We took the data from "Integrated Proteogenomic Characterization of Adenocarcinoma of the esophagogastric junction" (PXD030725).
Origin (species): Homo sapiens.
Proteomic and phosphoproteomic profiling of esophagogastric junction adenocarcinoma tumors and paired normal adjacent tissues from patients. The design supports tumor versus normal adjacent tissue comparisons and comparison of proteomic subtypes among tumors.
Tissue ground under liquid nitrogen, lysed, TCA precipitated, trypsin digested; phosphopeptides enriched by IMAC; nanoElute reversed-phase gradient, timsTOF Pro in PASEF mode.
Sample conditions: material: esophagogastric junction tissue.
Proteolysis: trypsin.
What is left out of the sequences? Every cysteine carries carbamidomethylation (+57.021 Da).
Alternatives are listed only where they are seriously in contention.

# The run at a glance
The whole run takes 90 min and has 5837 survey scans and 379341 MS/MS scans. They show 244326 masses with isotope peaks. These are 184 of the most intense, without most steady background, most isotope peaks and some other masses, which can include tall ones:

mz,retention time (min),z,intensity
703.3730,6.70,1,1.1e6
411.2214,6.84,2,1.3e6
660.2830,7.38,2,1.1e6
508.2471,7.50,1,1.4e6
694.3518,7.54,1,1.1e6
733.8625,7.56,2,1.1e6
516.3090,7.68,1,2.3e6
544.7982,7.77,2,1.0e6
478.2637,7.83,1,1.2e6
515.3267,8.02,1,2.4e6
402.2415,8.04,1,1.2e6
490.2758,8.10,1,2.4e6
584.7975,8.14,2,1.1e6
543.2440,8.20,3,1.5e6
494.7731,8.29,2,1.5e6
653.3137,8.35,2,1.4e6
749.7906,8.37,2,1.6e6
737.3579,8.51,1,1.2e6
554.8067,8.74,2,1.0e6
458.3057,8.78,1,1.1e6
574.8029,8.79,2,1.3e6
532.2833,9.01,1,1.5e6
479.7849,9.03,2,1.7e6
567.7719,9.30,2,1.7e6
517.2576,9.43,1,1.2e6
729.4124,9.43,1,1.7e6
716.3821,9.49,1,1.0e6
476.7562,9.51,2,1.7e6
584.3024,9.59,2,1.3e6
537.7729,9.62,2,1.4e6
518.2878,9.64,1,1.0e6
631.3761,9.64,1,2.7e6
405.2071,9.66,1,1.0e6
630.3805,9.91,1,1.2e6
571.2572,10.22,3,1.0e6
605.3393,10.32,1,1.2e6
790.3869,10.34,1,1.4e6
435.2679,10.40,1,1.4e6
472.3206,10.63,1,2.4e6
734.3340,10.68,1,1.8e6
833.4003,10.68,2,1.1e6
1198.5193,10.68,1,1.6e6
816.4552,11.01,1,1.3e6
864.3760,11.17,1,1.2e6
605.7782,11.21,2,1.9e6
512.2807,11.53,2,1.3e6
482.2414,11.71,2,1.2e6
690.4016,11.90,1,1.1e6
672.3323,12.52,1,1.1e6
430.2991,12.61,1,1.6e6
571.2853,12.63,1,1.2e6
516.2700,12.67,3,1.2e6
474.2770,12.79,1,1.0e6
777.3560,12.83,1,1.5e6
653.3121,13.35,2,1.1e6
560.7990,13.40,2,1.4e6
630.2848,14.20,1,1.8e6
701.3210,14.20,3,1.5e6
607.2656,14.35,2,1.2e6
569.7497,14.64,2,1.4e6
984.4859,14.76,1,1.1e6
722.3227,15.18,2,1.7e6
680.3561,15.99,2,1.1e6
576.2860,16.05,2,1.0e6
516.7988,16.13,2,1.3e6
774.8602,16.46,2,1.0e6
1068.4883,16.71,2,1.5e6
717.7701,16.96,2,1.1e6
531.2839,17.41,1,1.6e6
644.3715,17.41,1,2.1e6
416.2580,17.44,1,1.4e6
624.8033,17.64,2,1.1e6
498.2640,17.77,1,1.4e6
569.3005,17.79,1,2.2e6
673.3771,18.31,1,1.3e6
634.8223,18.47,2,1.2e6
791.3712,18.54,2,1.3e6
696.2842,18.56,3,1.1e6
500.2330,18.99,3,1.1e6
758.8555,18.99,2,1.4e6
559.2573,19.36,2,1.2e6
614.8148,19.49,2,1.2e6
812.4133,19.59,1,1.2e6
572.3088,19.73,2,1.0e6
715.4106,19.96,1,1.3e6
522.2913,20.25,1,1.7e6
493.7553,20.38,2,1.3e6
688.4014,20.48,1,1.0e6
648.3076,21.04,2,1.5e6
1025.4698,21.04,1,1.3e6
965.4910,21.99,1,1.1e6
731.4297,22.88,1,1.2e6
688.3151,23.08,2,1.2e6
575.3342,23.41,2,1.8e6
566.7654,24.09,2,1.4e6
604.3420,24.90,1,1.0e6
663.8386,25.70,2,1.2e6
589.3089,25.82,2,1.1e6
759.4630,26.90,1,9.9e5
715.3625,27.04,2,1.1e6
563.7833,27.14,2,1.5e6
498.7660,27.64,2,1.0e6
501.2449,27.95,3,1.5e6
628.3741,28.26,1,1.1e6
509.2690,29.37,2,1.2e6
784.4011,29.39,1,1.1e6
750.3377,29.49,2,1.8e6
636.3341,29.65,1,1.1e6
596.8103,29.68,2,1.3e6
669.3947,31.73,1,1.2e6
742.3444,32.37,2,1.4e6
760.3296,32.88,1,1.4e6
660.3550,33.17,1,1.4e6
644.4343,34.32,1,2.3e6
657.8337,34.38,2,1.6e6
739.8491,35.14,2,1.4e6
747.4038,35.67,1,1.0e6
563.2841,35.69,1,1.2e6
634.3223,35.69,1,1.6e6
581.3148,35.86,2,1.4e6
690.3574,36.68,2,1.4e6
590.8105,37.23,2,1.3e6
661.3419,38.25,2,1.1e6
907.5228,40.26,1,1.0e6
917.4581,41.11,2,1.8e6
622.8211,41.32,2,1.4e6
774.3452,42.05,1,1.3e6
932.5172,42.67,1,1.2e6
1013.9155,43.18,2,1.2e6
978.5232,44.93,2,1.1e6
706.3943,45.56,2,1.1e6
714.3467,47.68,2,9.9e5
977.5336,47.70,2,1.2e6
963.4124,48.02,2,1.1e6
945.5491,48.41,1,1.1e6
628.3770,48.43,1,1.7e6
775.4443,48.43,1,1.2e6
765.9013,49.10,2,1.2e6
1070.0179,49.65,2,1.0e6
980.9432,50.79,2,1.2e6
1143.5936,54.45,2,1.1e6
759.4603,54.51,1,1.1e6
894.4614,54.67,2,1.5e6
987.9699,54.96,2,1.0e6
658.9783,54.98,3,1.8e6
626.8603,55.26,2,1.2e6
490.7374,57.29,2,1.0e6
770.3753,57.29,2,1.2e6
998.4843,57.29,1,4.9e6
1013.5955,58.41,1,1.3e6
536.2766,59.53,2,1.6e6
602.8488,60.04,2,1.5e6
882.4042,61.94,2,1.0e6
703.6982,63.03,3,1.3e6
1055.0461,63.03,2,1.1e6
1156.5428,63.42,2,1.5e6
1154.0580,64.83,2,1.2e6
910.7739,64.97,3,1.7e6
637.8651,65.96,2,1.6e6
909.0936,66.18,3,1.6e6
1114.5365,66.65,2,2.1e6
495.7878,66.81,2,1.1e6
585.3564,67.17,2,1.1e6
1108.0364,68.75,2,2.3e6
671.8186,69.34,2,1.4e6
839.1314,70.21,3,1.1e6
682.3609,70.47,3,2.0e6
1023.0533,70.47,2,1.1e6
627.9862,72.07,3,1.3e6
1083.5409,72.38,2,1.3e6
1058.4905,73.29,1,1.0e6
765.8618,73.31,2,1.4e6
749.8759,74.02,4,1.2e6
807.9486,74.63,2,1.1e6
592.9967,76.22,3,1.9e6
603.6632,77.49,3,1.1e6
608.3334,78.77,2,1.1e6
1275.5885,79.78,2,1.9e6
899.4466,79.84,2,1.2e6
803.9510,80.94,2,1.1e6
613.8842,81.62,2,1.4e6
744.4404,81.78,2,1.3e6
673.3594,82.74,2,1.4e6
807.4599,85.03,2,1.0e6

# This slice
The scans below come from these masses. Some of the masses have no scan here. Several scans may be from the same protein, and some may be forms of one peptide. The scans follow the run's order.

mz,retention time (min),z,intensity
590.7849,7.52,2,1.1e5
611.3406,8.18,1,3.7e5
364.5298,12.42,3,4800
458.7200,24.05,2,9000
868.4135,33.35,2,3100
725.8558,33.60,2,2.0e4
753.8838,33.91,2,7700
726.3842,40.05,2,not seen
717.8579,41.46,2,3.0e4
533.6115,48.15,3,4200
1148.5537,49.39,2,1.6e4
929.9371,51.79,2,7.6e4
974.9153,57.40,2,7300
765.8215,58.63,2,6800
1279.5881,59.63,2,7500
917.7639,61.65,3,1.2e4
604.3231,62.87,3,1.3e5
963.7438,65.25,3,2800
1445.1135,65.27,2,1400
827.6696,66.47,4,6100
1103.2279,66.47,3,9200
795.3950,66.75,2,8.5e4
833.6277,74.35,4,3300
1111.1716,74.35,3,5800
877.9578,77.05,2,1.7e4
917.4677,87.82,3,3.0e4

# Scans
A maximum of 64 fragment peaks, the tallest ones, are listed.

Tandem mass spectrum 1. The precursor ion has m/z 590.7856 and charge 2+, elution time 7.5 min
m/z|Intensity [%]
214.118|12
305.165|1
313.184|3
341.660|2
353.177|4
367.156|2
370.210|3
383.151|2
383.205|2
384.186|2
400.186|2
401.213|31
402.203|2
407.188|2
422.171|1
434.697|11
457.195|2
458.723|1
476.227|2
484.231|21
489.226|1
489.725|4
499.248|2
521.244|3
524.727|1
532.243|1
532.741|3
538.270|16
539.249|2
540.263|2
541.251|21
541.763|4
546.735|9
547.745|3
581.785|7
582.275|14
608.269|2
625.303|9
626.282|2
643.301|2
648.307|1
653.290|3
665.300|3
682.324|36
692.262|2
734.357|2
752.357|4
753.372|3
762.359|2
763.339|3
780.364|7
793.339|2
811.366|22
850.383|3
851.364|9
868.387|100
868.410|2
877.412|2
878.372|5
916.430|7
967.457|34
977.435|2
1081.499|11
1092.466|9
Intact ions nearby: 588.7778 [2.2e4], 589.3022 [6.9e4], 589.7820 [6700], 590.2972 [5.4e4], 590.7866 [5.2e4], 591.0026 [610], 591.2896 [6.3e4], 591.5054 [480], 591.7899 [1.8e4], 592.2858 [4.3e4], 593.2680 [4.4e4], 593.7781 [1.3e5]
Interpretation: VNVGEGSHPER [firm]
Protein: Filamin-C (FLNC, Q14315)
Peak identities: 214.118: b2 | 313.184: b3 | 353.177: b4-NH3 | 370.210: b4 | 383.205: y3-H2O | 384.186: y3-NH3 | 401.213: y3 | 434.697: y8++ | 484.231: y9++ | 499.248: b5 | 521.244: y4-NH3 | 532.243: y10-H2O++ | 532.741: y10-NH3++ | 538.270: y4 | 539.249: b6-NH3 | 541.251: y10++ | 581.785: p-H2O++ | 582.275: p-NH3++ | 625.303: y5 | 626.282: b7-NH3 | 643.301: b7 | 665.300: y6-NH3 | 682.324: y6 | 763.339: b8-NH3 | 780.364: b8 | 811.366: y7 | 850.383: y8-H2O | 851.364: y8-NH3 | 868.387: y8 | 877.412: b9 | 967.457: y9 | 1081.499: y10

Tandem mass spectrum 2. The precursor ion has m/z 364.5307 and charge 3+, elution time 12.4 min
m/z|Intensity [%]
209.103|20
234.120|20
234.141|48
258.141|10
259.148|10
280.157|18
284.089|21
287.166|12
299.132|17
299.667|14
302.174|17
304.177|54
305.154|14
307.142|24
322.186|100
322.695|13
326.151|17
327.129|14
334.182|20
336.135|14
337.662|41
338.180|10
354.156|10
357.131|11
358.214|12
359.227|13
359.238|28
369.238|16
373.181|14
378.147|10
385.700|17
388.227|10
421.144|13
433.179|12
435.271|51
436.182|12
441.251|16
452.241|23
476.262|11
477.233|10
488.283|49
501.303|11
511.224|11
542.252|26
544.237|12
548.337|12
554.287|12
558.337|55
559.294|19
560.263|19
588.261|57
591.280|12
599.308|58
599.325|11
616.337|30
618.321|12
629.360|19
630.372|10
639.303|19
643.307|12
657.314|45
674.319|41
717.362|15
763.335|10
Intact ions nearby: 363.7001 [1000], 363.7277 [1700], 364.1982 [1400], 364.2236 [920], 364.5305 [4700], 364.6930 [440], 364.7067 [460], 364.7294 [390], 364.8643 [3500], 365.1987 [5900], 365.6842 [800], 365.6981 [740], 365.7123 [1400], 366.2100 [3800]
Interpretation: IHALPT(-h2o)GDASK [fair] / IHALPTGD(-h2o)ASK [speculative]
The site of the modification is ambiguous.
Protein: Filamin-C (FLNC, Q14315)
Peak identities (first sequence): 234.141: y2 | 287.166: y3-H2O | 304.177: b3-H2O | 322.186: b3 | 327.129: internal-T(-h2o)GDA | 385.700: y8++ | 435.271: b4 | 477.233: y5 | 542.252: y6-H2O | 560.263: y6 | 639.303: y7-H2O | 657.314: y7

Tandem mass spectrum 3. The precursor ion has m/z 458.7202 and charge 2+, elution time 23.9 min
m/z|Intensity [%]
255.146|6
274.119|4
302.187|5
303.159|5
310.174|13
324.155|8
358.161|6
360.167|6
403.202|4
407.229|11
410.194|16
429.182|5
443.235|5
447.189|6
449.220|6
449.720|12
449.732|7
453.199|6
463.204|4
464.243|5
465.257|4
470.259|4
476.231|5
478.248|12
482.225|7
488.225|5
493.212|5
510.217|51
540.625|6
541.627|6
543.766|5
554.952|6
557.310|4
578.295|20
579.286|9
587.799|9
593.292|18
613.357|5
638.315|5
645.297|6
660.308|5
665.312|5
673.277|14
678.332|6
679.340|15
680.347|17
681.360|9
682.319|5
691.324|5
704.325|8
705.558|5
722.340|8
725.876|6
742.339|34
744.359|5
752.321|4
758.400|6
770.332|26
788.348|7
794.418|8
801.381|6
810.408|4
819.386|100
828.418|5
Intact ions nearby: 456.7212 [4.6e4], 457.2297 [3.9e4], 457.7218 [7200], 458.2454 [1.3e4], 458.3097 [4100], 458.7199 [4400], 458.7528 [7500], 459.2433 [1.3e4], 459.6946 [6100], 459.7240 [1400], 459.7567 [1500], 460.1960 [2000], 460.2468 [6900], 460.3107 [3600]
Interpretation: PPEEGPYK [firm]
Protein: Filamin-C (FLNC, Q14315)
Peak identities: 310.174: y2 | 324.155: b3 | 407.229: y3 | 410.194: y7++ | 447.189: internal-EGPY | 449.720: p-H2O++ | 453.199: b4 | 464.243: y4 | 482.225: a5 | 510.217: b5 | 593.292: y5 | 673.277: internal-PEEGPY | 704.325: y6-H2O | 722.340: y6 | 742.339: a7 | 752.321: b7-H2O | 770.332: b7 | 801.381: y7-H2O | 819.386: y7

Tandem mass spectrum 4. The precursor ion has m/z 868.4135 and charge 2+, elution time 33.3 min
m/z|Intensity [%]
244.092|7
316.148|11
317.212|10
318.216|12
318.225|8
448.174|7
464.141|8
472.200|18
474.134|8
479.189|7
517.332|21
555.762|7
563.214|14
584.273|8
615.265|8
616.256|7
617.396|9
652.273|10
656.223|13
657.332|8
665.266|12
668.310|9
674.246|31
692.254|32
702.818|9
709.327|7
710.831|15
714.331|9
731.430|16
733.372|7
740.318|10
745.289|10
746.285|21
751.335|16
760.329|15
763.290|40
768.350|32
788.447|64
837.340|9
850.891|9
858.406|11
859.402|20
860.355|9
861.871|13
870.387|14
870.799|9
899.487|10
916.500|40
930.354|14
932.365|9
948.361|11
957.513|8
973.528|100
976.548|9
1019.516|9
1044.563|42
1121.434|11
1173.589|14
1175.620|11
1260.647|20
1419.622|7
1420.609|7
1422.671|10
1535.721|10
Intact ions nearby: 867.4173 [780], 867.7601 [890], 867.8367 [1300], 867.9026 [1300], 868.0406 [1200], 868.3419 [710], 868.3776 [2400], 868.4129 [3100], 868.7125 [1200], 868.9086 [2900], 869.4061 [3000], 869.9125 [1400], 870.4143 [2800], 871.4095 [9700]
Interpretation: TVDCSEAGQGDVSIGIK [firm]
Protein: Filamin-C (FLNC, Q14315)
Peak identities: 316.148: b3 | 317.212: y3 | 517.332: y5 | 563.214: b5 | 674.246: b6-H2O | 692.254: b6 | 710.831: y14++ | 731.430: y7 | 745.289: b7-H2O | 763.290: b7 | 768.350: y15++ | 788.447: y8 | 859.402: p-H2O++ | 899.487: y9-NH3 | 916.500: y9 | 930.354: b9-H2O | 948.361: b9 | 973.528: y10 | 1044.563: y11 | 1173.589: y12 | 1260.647: y13 | 1419.622: b14 | 1535.721: y15

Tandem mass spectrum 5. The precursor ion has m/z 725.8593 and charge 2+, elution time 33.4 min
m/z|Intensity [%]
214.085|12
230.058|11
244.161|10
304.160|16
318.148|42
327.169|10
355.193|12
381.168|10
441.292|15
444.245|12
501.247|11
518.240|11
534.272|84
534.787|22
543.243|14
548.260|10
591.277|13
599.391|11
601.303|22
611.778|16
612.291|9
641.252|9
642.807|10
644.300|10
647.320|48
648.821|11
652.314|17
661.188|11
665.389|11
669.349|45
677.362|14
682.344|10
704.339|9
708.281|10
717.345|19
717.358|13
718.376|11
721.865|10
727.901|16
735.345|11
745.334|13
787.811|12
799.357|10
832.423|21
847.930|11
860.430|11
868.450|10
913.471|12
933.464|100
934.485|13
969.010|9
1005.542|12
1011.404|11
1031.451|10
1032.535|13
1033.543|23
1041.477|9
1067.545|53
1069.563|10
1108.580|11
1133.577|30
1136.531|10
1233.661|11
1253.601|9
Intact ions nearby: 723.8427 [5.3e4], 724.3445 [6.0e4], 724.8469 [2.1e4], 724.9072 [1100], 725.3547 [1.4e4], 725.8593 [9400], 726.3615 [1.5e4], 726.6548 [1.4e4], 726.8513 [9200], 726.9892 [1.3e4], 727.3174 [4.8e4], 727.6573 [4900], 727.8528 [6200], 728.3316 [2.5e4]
Interpretation: M(ox)AVTVTYGGDPVPK [good]
Protein: Filamin-C (FLNC, Q14315)
Peak identities: 244.161: y2 | 318.148: b3 | 355.193: b4-CH4SO | 601.303: b6-H2O | 669.349: y7 | 717.358: p-NH3++ | 718.376: b7-CH4SO | 832.423: y8 | 933.464: y9 | 1032.535: y10 | 1133.577: y11

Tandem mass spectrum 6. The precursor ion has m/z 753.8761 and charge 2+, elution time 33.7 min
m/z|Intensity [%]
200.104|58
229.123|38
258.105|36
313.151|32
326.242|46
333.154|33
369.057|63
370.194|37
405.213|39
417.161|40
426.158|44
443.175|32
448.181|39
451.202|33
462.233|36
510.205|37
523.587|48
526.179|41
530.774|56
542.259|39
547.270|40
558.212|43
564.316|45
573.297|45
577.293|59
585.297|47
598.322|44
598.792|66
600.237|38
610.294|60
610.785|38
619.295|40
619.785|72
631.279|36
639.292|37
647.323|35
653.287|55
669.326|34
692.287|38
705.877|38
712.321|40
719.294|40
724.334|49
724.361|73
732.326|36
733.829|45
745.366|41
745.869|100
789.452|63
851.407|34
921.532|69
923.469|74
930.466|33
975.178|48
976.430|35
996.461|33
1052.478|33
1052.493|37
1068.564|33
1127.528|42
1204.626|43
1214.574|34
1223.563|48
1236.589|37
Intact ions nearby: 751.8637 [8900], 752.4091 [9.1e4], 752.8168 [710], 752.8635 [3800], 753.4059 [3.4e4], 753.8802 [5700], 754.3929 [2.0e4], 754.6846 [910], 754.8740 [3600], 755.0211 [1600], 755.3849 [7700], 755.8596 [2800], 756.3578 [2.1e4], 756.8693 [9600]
Interpretation: VAVGQEQAFSVN(deam)TR [speculative]
Protein: Filamin-C (FLNC, Q14315), if the peptide is right
Peak identities: 462.233: y8++ | 577.293: y5 | 610.294: y11-H2O++ | 610.785: y11-NH3++ | 619.295: y11++ | 724.361: y6 | 745.366: p-NH3++ | 923.469: y8 | 930.466: b9 | 1052.493: y9 | 1214.574: b12-NH3

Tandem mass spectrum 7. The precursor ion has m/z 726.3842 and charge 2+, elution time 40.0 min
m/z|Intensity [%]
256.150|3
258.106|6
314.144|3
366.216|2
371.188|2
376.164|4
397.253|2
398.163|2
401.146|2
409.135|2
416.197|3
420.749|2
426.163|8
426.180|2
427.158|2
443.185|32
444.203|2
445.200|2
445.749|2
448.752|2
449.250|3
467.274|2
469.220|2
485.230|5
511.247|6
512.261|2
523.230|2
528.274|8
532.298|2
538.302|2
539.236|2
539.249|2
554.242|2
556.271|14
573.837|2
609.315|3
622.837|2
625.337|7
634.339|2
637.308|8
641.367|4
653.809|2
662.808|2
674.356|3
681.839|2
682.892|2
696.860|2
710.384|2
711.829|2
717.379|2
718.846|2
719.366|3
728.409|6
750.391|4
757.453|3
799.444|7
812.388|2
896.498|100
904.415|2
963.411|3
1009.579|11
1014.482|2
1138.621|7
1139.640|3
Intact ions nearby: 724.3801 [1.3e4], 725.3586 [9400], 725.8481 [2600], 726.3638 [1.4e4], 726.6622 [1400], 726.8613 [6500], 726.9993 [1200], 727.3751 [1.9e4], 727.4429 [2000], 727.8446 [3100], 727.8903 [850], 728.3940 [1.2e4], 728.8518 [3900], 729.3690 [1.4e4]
Interpretation: ANQEIPASPFHIK [firm]
Protein: Filamin-C (FLNC, Q14315)
Peak identities: 258.106: internal-QE | 314.144: b3 | 371.188: internal-QEI | 397.253: y3 | 426.163: b4-NH3 | 443.185: b4 | 448.752: y8++ | 469.220: internal-SPFH | 485.230: internal-NQEI | 528.274: a5 | 539.249: b5-NH3 | 556.271: b5 | 625.337: y11-NH3++ | 637.308: internal-PASPFH | 641.367: y5 | 717.379: p-H2O++ | 728.409: y6 | 799.444: y7 | 896.498: y8 | 1009.579: y9 | 1138.621: y10

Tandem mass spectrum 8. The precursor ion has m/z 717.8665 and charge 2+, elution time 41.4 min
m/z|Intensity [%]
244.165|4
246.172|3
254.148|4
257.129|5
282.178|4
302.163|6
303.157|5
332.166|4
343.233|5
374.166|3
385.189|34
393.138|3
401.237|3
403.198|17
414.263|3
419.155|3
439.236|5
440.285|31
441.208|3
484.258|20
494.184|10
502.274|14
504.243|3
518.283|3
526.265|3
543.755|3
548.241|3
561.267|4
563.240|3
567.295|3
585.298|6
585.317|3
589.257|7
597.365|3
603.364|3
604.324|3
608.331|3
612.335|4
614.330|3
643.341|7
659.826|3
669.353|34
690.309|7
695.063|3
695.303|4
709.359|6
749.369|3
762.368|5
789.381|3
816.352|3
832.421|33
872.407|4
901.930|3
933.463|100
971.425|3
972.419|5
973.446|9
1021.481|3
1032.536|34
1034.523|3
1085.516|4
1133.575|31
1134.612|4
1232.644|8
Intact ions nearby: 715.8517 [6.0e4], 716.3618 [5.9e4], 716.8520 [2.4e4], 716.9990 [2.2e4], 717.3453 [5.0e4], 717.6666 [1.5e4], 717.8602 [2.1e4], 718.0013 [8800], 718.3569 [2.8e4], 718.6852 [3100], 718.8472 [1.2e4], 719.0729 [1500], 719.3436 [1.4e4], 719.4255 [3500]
Against scan 5, this peptide measures about 15.99 Da lighter. Shared peaks include scan 5's y2, y7, y8, y9, y10 and y11.
Interpretation: MAVTVTYGGDPVPK [firm]
Protein: Filamin-C (FLNC, Q14315)
Peak identities: 244.165: y2 | 343.233: y3 | 385.189: b4-H2O | 393.138: internal-YGGD | 401.237: internal-VTVT | 403.198: b4 | 440.285: y4 | 484.258: b5-H2O | 502.274: b5 | 567.295: y11++ | 585.298: b6-H2O | 612.335: y6 | 643.341: y13-H2O++ | 669.353: y7 | 709.359: p-NH3++ | 832.421: y8 | 933.463: y9 | 1032.536: y10 | 1133.575: y11 | 1232.644: y12

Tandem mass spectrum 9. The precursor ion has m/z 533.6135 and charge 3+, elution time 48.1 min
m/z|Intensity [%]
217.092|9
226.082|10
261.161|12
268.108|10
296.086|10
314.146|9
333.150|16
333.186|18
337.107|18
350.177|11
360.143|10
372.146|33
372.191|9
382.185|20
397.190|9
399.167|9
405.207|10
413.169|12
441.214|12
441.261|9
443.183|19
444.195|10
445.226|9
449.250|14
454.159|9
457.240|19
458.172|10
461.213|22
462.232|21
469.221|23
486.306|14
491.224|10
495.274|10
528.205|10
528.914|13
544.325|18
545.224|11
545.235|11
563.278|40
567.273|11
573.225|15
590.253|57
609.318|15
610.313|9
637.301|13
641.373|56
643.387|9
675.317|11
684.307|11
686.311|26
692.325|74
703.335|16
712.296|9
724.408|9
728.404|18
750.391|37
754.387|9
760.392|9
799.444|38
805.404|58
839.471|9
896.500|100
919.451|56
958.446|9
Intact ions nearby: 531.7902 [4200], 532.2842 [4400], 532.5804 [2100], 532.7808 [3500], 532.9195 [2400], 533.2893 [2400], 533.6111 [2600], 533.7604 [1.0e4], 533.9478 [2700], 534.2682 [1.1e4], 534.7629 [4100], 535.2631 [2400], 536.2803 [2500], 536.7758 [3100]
Relative to scan 7, the neutral mass is about 147.06 Da heavier. Recurring here: scan 7's y5, y6, y7 and y8. Shifted by that mass: scan 7's b3 to 461.213 (b4 here), b4 to 590.253 (b5 here), b5 to 703.335 (b6 here), y3 to 544.325 (y4 here).
Interpretation: FANQEIPASPFHIK [firm]
Protein: Filamin-C (FLNC, Q14315)
Peak identities: 314.146: internal-ANQ | 333.150: b3 | 372.146: internal-NQE | 382.185: internal-PFH | 443.183: internal-ANQE | 444.195: b4-NH3 | 461.213: b4 | 544.325: y4 | 573.225: b5-NH3 | 590.253: b5 | 637.301: internal-PASPFH | 641.373: y5 | 686.311: b6-NH3 | 703.335: b6 | 728.404: y6 | 799.444: y7 | 896.500: y8 | 958.446: b9

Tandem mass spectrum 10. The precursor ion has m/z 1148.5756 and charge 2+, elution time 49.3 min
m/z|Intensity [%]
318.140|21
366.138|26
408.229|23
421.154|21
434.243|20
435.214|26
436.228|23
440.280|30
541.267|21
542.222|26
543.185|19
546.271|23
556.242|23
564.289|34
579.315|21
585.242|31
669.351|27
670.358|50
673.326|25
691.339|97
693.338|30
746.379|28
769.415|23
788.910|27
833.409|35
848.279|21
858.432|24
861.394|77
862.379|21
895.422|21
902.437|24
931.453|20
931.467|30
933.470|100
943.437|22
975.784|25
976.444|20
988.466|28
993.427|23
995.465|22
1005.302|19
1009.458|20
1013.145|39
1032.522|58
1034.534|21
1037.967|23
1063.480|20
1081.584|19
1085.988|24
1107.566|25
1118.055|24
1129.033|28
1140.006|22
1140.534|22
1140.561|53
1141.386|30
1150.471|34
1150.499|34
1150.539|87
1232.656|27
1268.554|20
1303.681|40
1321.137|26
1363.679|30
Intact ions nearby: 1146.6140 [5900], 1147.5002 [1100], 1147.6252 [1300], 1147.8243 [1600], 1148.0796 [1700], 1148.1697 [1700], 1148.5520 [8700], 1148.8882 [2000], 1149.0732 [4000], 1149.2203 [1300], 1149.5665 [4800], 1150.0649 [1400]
Relative to scan 8, the neutral mass is about 861.42 Da heavier. Shared peaks include that scan's y4, y7, y9, y10 and y12. Shifted by that mass: that scan's b5 to 1363.679 (b13 here).
Interpretation: YTAVQQGNMAVTVTYGGDPVPK [good]
Protein: Filamin-C (FLNC, Q14315)
Peak identities: 318.140: b3-H2O | 435.214: b4 | 440.280: y4 | 669.351: y7 | 673.326: b6-H2O | 691.339: b6 | 858.432: y17-H2O++ | 931.453: y18++ | 933.470: y9 | 993.427: b9 | 1032.522: y10 | 1232.656: y12 | 1303.681: y13 | 1363.679: b13

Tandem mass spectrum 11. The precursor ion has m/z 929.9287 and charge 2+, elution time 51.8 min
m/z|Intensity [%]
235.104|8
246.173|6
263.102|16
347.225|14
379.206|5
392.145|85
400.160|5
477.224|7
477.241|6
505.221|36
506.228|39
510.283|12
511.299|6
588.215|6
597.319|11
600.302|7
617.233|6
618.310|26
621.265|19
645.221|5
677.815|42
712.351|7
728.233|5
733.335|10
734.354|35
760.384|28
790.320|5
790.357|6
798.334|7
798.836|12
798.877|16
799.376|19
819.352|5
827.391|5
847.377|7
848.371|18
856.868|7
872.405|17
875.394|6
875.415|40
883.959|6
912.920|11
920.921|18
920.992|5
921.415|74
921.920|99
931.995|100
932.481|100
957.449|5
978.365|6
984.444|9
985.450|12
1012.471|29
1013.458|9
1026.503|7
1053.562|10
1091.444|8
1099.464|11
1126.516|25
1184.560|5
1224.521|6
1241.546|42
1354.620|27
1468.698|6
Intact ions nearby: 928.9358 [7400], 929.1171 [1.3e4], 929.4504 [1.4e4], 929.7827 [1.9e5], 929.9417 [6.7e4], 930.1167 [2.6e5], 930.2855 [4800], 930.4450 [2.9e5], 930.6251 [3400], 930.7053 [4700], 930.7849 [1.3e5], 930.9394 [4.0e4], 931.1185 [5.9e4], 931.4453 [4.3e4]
Interpretation: DFEIIDNHDYSYTVK [firm]
Protein: Filamin-C (FLNC, Q14315)
Peak identities: 235.104: a2 | 263.102: b2 | 347.225: y3 | 392.145: b3 | 505.221: b4 | 510.283: y4 | 597.319: y5 | 600.302: b5-H2O | 618.310: b5 | 621.265: y10++ | 677.815: y11++ | 733.335: b6 | 734.354: y12++ | 760.384: y6 | 790.357: y13-NH3++ | 798.334: b13-H2O++ | 798.836: b13-NH3++ | 798.877: y13++ | 799.376: y13++ isotope | 847.377: b7 | 848.371: b14-NH3++ | 856.868: b14++ | 872.405: y14++ | 875.415: y7 | 920.921: p-H2O++ | 921.415: p-NH3++ | 921.920: p-NH3++ isotope | 984.444: b8 | 1012.471: y8 | 1099.464: b9 | 1126.516: y9 | 1224.521: y10-NH3 | 1241.546: y10 | 1354.620: y11

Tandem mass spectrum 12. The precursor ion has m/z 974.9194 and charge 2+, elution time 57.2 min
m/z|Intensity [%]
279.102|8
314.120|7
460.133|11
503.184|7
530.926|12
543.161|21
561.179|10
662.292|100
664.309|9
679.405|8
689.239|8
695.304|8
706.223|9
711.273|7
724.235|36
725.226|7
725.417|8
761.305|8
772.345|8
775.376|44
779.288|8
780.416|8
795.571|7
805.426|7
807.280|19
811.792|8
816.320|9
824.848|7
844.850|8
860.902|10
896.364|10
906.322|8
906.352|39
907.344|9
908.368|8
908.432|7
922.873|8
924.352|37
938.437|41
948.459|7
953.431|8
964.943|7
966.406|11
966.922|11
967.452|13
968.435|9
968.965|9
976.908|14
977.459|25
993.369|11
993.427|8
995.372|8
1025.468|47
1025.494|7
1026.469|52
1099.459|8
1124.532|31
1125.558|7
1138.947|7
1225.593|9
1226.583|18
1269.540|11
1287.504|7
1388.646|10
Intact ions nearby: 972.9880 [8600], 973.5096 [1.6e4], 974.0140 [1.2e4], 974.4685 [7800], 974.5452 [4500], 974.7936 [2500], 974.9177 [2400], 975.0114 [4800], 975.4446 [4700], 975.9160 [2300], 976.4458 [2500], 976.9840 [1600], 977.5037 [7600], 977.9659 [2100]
Interpretation: DN(deam)GDGTYTVSYLPDMSGR [good]
Protein: Filamin-C (FLNC, Q14315)
Peak identities: 460.133: b5 | 543.161: b6-H2O | 561.179: b6 | 662.292: y6 | 706.223: b7-H2O | 724.235: b7 | 775.376: y7 | 807.280: b8-H2O | 896.364: a9 | 906.352: b9-H2O | 907.344: b9-NH3 | 924.352: b9 | 938.437: y8 | 966.406: p-NH3++ | 993.369: b10-H2O | 1025.468: y9 | 1026.469: y9 isotope | 1124.532: y10 | 1225.593: y11 | 1269.540: b12-H2O | 1388.646: y12

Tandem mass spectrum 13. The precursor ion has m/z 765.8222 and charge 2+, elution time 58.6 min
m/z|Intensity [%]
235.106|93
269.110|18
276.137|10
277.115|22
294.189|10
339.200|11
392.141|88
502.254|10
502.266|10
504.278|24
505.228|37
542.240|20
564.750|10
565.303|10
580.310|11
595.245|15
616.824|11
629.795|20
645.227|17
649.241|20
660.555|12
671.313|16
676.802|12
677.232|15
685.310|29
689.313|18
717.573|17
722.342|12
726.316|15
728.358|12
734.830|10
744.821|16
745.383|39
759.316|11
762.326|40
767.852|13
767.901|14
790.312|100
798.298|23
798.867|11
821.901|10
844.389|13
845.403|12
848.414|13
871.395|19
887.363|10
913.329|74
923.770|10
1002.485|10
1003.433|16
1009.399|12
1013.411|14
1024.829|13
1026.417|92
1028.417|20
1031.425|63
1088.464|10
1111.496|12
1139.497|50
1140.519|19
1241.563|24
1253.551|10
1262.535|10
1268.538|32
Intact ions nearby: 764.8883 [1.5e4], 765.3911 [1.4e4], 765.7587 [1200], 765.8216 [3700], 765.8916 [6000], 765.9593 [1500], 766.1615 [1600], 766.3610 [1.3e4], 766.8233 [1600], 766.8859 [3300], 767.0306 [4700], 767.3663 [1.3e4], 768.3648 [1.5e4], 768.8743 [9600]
Compared with scan 11, this peptide measures about 328.21 Da lighter. The peaks in common include that scan's b3 and b4. Shifted by that mass: scan 11's y5 to 269.110 (y2 here), y9 to 798.298 (y6 here), y10 to 913.329 (y7 here), y11 to 1026.417 (y8 here).
Interpretation: DFEIIDNHDYSY [firm]
Protein: Filamin-C (FLNC, Q14315)
Peak identities: 235.106: a2 | 269.110: y2 | 392.141: b3 | 505.228: b4 | 798.298: y6 | 913.329: y7 | 1009.399: y8-NH3 | 1026.417: y8 | 1139.497: y9 | 1262.535: b10 | 1268.538: y10

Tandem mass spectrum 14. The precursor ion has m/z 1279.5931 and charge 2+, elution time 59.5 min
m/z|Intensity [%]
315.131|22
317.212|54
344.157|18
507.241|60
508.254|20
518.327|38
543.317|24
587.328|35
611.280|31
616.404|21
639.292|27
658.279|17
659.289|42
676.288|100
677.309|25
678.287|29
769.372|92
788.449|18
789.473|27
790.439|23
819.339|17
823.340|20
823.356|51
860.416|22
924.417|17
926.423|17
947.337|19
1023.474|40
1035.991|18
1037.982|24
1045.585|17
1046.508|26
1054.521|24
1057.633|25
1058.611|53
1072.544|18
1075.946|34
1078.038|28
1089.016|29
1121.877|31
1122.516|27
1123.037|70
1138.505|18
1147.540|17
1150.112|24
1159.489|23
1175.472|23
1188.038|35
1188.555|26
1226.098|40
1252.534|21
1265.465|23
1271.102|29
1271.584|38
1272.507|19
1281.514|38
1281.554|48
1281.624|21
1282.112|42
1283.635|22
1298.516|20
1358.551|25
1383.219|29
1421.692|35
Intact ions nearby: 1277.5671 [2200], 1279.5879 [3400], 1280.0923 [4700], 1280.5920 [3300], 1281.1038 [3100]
Relative to scan 4, the neutral mass is about 822.36 Da heavier. The peaks in common include that scan's y3 and y8. Moved by the same mass: scan 4's b3 to 1138.505 (b10 here).
Interpretation: ANEPTYFTVDCSEAGQGDVSIGIK [good]
Protein: Filamin-C (FLNC, Q14315)
Peak identities: 315.131: b3 | 317.212: y3 | 616.404: y6 | 658.279: b6-H2O | 676.288: b6 | 788.449: y8 | 823.356: b7 | 924.417: b8 | 1023.474: b9 | 1122.516: y21++ | 1138.505: b10 | 1281.514: b11-NH3 | 1298.516: b11

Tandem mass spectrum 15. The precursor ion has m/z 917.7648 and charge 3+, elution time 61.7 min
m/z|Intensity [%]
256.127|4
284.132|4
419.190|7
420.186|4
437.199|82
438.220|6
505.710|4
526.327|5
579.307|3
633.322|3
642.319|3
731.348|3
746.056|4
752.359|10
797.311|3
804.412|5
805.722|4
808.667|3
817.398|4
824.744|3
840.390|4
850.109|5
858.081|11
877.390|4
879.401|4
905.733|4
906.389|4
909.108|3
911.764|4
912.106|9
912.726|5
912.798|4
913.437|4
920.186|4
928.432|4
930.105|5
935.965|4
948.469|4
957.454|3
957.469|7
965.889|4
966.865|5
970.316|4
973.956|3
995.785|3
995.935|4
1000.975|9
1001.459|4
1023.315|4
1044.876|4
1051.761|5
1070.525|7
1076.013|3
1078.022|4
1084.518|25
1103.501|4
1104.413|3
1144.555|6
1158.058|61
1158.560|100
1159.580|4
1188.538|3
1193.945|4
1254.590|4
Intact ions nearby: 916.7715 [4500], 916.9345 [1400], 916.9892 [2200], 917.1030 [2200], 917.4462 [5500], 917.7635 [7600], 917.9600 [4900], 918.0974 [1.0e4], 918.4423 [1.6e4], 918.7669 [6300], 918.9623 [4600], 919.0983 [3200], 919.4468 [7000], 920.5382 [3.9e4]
Interpretation: AEVLIHNNADGTYHITYSPAFPGTY [tentative]
Protein: Filamin-C (FLNC, Q14315), if the peptide is right
Peak identities: 256.127: internal-SPA | 419.190: y4-H2O | 437.199: y4 | 526.327: b5 | 752.359: y7 | 911.764: p-H2O+++ | 912.106: p-NH3+++ | 1076.013: b20-NH3++ | 1084.518: b20++ | 1103.501: y10 | 1158.058: b21++ | 1158.560: b21++ isotope

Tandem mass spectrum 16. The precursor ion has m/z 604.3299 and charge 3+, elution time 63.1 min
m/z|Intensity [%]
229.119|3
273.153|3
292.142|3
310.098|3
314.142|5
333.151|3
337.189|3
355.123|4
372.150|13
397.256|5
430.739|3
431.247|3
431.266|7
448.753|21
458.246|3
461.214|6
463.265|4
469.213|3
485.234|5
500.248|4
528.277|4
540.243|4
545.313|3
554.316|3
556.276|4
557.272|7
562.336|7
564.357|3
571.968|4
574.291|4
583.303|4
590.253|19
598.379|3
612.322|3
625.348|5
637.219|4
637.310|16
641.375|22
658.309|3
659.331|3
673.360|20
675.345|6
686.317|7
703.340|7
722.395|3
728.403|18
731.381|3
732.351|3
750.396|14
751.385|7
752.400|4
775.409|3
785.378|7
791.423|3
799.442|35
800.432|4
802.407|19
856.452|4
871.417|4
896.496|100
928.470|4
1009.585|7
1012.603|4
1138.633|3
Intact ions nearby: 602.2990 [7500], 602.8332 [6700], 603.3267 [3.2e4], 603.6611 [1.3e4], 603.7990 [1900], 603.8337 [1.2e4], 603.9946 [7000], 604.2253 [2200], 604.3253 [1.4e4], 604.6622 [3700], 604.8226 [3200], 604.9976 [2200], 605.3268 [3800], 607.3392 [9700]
Against scan 9, the neutral mass is about 212.15 Da heavier. Shared peaks include that scan's y5, y6, y7 and y8. Shifted by that mass: scan 9's b3 to 545.313 (b5 here), b4 to 673.360 (b6 here), b5 to 802.407 (b7 here).
Interpretation: VLFANQEIPASPFHIK [firm]
Protein: Filamin-C (FLNC, Q14315)
Peak identities: 372.150: internal-NQE | 397.256: y3 | 431.266: b4 | 448.753: y8++ | 461.214: internal-FANQ | 485.234: internal-NQEI | 500.248: internal-PASPF | 528.277: b5-NH3 | 545.313: b5 | 637.310: internal-PASPFH | 641.375: y5 | 673.360: b6 | 728.403: y6 | 785.378: b7-NH3 | 799.442: y7 | 802.407: b7 | 856.452: y15++ | 896.496: y8 | 1009.585: y9 | 1138.633: y10

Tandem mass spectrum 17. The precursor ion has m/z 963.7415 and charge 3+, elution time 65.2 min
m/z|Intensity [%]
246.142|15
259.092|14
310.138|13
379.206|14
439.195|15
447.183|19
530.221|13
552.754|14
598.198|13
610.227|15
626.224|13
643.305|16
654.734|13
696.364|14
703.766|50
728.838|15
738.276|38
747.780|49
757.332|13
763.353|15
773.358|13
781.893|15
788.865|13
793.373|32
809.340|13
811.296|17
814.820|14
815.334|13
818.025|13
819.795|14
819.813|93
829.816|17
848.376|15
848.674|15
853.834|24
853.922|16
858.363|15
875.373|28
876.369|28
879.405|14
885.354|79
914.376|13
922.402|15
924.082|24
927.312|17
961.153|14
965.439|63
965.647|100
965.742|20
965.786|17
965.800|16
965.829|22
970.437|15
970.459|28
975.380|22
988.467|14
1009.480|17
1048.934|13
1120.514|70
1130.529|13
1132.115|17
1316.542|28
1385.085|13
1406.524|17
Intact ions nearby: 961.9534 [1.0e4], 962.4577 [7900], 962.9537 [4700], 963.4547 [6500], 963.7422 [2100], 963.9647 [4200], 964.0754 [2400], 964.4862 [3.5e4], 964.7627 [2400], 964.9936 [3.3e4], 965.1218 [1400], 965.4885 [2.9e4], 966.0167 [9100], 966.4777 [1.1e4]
Interpretation: IECQDNGDGSCAVSYLPTEPGEYTIN [tentative]
Protein: Filamin-C (FLNC, Q14315), if the peptide is right
Peak identities: 246.142: y2 | 793.373: y7 | 922.402: y8 | 1120.514: y10 | 1406.524: b13

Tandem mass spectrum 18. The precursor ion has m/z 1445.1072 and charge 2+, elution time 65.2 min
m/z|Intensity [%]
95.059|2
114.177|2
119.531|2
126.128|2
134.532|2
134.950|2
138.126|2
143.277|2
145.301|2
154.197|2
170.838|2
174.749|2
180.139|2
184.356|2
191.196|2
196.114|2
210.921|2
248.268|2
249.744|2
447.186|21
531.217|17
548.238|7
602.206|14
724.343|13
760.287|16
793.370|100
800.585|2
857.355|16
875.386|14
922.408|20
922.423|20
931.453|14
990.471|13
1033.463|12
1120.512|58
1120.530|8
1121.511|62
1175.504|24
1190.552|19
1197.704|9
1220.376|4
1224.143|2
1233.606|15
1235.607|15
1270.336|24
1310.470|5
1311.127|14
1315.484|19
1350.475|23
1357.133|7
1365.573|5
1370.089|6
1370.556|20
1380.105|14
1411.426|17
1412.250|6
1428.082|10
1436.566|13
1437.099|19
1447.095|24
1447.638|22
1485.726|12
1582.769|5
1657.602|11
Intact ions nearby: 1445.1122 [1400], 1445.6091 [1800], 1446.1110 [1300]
Interpretation: IECQDNGDGSCAVSYLPTEPGEYTIN [tentative]
Protein: Filamin-C (FLNC, Q14315), if the peptide is right
Peak identities: 447.186: internal-PGEY | 531.217: b4 | 760.287: b6 | 793.370: y7 | 922.408: y8 | 1120.512: y10 | 1121.511: y10 isotope | 1233.606: y11 | 1582.769: y14

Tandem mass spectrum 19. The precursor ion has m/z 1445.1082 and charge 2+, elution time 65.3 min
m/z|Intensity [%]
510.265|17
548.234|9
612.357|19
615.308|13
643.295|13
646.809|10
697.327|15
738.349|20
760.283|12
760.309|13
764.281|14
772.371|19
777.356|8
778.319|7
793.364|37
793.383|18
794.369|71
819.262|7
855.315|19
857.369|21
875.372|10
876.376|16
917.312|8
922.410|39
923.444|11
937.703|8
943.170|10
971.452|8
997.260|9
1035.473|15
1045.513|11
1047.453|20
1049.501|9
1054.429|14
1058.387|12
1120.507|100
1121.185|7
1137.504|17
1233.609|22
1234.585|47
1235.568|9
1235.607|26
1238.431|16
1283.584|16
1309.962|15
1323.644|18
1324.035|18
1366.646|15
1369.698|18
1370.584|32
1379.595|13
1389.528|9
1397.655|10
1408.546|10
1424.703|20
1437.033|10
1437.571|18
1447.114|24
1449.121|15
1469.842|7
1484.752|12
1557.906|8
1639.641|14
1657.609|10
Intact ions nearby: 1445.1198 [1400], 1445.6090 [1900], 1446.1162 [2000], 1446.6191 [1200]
Interpretation: IECQDNGDGSCAVSYLPTEPGEYTIN [tentative]
Protein: Filamin-C (FLNC, Q14315), if the peptide is right
Peak identities: 510.265: y4 | 548.234: internal-PGEYT | 760.283: b6 | 793.364: y7 | 922.410: y8 | 1058.387: b10-H2O | 1120.507: y10 | 1233.609: y11 | 1389.528: b13-NH3

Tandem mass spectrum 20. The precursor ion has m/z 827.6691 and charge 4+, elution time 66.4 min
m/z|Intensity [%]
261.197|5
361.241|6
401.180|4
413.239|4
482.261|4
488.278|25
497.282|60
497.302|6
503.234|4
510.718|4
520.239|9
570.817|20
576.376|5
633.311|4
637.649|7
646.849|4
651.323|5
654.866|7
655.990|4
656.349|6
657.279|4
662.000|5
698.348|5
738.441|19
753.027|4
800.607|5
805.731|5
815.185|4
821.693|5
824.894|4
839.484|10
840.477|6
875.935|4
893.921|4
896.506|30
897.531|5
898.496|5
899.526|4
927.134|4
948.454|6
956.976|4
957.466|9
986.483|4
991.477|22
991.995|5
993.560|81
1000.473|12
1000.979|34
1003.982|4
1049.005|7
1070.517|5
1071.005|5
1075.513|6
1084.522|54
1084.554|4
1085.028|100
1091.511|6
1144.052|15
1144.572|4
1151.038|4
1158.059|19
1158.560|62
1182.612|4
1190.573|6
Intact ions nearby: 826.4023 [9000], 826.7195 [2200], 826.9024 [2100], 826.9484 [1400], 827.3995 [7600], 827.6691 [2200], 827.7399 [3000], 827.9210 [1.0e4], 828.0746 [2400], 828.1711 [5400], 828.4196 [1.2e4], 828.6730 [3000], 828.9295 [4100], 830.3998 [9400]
Interpretation: AEVLIHNNADGTYHITYSPAFPGTYTITIK [good]
Protein: Filamin-C (FLNC, Q14315)
Peak identities: 361.241: y3 | 413.239: b4 | 488.278: y9-H2O++ | 497.282: y9++ | 520.239: internal-PGTYT | 570.817: y10++ | 654.866: y12++ | 738.441: y6 | 824.894: b15++ | 839.484: y7 | 896.506: y8 | 948.454: b17-NH3++ | 956.976: b17++ | 991.477: b18-H2O++ | 993.560: y9 | 1000.473: b18++ | 1049.005: b19++ | 1075.513: b20-H2O++ | 1084.522: b20++ | 1085.028: b20++ isotope | 1158.059: b21++

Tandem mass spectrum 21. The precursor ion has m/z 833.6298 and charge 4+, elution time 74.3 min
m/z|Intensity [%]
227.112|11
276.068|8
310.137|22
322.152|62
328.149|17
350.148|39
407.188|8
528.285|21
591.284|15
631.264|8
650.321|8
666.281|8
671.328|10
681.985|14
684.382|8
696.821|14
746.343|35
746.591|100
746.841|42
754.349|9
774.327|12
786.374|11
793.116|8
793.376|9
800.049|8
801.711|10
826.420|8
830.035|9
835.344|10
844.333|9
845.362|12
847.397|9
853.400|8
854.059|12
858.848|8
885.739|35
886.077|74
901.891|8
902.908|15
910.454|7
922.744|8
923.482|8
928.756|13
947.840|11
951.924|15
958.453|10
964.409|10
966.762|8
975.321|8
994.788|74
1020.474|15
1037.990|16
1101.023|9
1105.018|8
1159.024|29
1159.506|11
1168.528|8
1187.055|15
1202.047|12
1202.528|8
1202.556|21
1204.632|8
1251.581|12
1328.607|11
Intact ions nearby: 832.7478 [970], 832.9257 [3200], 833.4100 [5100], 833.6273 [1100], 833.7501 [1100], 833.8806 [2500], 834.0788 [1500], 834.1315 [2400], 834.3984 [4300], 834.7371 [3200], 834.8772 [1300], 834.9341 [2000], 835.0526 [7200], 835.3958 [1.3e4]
Interpretation: YWPTEPGEYAVHVICDDEDIRDSPFIAH [good]
Protein: Filamin-C (FLNC, Q14315)
Peak identities: 227.112: y2 | 310.137: internal-PTE-H2O | 322.152: a2 | 328.149: internal-PTE | 350.148: b2 | 528.285: y9++ | 650.321: y11++ | 746.343: y26++++ | 746.591: y26++++ isotope | 746.841: y26++++ 2nd isotope | 786.374: y7 | 845.362: y14++ | 853.400: y22+++ | 885.739: y23+++ | 886.077: y23+++ isotope | 901.891: y15++ | 928.756: y24+++ | 994.788: y26+++ | 1105.018: y19++

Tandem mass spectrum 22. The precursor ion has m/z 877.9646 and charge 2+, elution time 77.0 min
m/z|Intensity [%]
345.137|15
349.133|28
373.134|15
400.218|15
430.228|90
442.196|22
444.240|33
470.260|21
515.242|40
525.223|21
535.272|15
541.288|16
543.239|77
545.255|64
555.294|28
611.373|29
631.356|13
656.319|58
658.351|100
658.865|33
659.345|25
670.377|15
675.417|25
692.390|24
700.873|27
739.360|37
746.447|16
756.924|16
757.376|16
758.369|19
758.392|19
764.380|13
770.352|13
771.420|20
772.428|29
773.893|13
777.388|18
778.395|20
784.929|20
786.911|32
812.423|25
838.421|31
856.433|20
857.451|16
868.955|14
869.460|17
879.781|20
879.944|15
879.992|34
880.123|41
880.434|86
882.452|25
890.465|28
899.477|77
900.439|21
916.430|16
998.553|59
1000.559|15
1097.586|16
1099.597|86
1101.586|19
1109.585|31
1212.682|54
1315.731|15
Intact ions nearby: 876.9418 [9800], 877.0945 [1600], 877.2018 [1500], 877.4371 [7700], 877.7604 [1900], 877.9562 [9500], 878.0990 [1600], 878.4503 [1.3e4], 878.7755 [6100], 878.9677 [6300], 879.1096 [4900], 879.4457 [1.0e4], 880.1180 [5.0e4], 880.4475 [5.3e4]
Interpretation: DAGEGLLTVQILDPEGK [firm]
Protein: Filamin-C (FLNC, Q14315)
Peak identities: 345.137: a4 | 373.134: b4 | 430.228: y4 | 470.260: internal-QILD | 515.242: a6 | 525.223: b6-H2O | 541.288: y10-H2O++ | 543.239: b6 | 545.255: y5 | 656.319: b7 | 739.360: b8-H2O | 757.376: b8 | 771.420: y7 | 784.929: y15++ | 838.421: b9-H2O | 856.433: b9 | 868.955: p-H2O++ | 869.460: p-H2O++ isotope | 882.452: y8-NH3 | 899.477: y8 | 998.553: y9 | 1097.586: b11 | 1099.597: y10 | 1212.682: y11

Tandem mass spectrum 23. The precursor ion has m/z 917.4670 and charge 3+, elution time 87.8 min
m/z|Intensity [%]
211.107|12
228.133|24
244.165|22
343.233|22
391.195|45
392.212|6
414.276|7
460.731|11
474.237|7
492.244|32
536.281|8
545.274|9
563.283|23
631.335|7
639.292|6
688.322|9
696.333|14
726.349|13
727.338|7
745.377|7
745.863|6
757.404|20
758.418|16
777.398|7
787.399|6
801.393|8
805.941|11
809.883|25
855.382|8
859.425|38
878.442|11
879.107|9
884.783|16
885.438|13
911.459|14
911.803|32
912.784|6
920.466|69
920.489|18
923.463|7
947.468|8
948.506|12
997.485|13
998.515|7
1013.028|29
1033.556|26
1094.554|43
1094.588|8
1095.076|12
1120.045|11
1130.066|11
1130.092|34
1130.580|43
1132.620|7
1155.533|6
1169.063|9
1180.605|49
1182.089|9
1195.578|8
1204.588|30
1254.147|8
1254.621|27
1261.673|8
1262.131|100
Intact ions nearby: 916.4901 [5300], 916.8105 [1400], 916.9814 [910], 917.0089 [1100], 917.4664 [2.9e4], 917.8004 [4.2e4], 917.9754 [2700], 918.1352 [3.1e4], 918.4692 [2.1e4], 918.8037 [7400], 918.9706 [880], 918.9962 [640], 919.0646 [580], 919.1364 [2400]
Interpretation: VQYTAYEEGVHLVEVLYDEVAVPK [firm]
Protein: Filamin-C (FLNC, Q14315)
Peak identities: 211.107: b2-NH3 | 228.133: b2 | 244.165: y2 | 343.233: y3 | 391.195: b3 | 414.276: y4 | 460.731: y8++ | 474.237: b4-H2O | 492.244: b4 | 545.274: b5-H2O | 563.283: b5 | 631.335: y11++ | 639.292: b11++ | 726.349: b6 | 745.377: b13++ | 757.404: y7 | 787.399: y21+++ | 801.393: b14-NH3++ | 805.941: y14++ | 809.883: b14++ | 855.382: b7 | 859.425: b15++ | 911.459: p-H2O+++ | 911.803: p-NH3+++ | 920.466: y8 | 948.506: y17++ | 997.485: b17++ | 1013.028: y18++ | 1033.556: y9 | 1094.554: y19++ | 1130.092: y20++ | 1132.620: y10 | 1169.063: b20++ | 1180.605: y21++ | 1195.578: b21-H2O++ | 1204.588: b21++ | 1261.673: y11 | 1262.131: y22++

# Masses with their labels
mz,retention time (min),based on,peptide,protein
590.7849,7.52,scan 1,VNVGEGSHPER,FLNC
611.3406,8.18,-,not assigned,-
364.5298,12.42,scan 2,IHALPT(-h2o)GDASK (site uncertain),FLNC
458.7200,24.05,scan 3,PPEEGPYK,FLNC
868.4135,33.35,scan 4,TVDCSEAGQGDVSIGIK,FLNC
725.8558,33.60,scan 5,M(ox)AVTVTYGGDPVPK,FLNC
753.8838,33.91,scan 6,VAVGQEQAFSVN(deam)TR (only a guess),"FLNC, if the peptide is right"
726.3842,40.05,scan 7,ANQEIPASPFHIK,FLNC
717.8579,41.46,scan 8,MAVTVTYGGDPVPK,FLNC
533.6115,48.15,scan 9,FANQEIPASPFHIK,FLNC
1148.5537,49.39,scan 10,YTAVQQGNMAVTVTYGGDPVPK,FLNC
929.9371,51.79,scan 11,DFEIIDNHDYSYTVK,FLNC
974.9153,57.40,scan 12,DN(deam)GDGTYTVSYLPDMSGR,FLNC
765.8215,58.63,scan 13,DFEIIDNHDYSY,FLNC
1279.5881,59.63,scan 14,ANEPTYFTVDCSEAGQGDVSIGIK,FLNC
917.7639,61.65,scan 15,AEVLIHNNADGTYHITYSPAFPGTY (uncertain),"FLNC, if the peptide is right"
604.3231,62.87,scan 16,VLFANQEIPASPFHIK,FLNC
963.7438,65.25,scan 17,IECQDNGDGSCAVSYLPTEPGEYTIN (uncertain),"FLNC, if the peptide is right"
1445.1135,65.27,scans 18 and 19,IECQDNGDGSCAVSYLPTEPGEYTIN (uncertain),"FLNC, if the peptide is right"
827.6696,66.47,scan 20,AEVLIHNNADGTYHITYSPAFPGTYTITIK,FLNC
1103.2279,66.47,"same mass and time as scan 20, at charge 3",AEVLIHNNADGTYHITYSPAFPGTYTITIK,FLNC
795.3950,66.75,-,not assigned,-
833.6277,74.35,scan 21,YWPTEPGEYAVHVICDDEDIRDSPFIAH,FLNC
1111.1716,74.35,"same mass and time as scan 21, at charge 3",YWPTEPGEYAVHVICDDEDIRDSPFIAH,FLNC
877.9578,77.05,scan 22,DAGEGLLTVQILDPEGK,FLNC
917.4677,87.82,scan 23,VQYTAYEEGVHLVEVLYDEVAVPK,FLNC

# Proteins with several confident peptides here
- Scans 1, 2, 3, 4, 5, 7, 8, 9, 10, 11, 12, 13, 14, 16, 20, 21, 22 and 23: 17 peptides of Filamin-C (FLNC, Q14315). These scans cover residues 630-657, 756-766, 781-804, 845-860, 917-953, 1030-1037, 1200-1229, 1314-1337, 1568-1584, 1592-1609 and 1628-1638 of its 2725 residues. Scans 6, 15, 17, 18 and 19 may belong here too.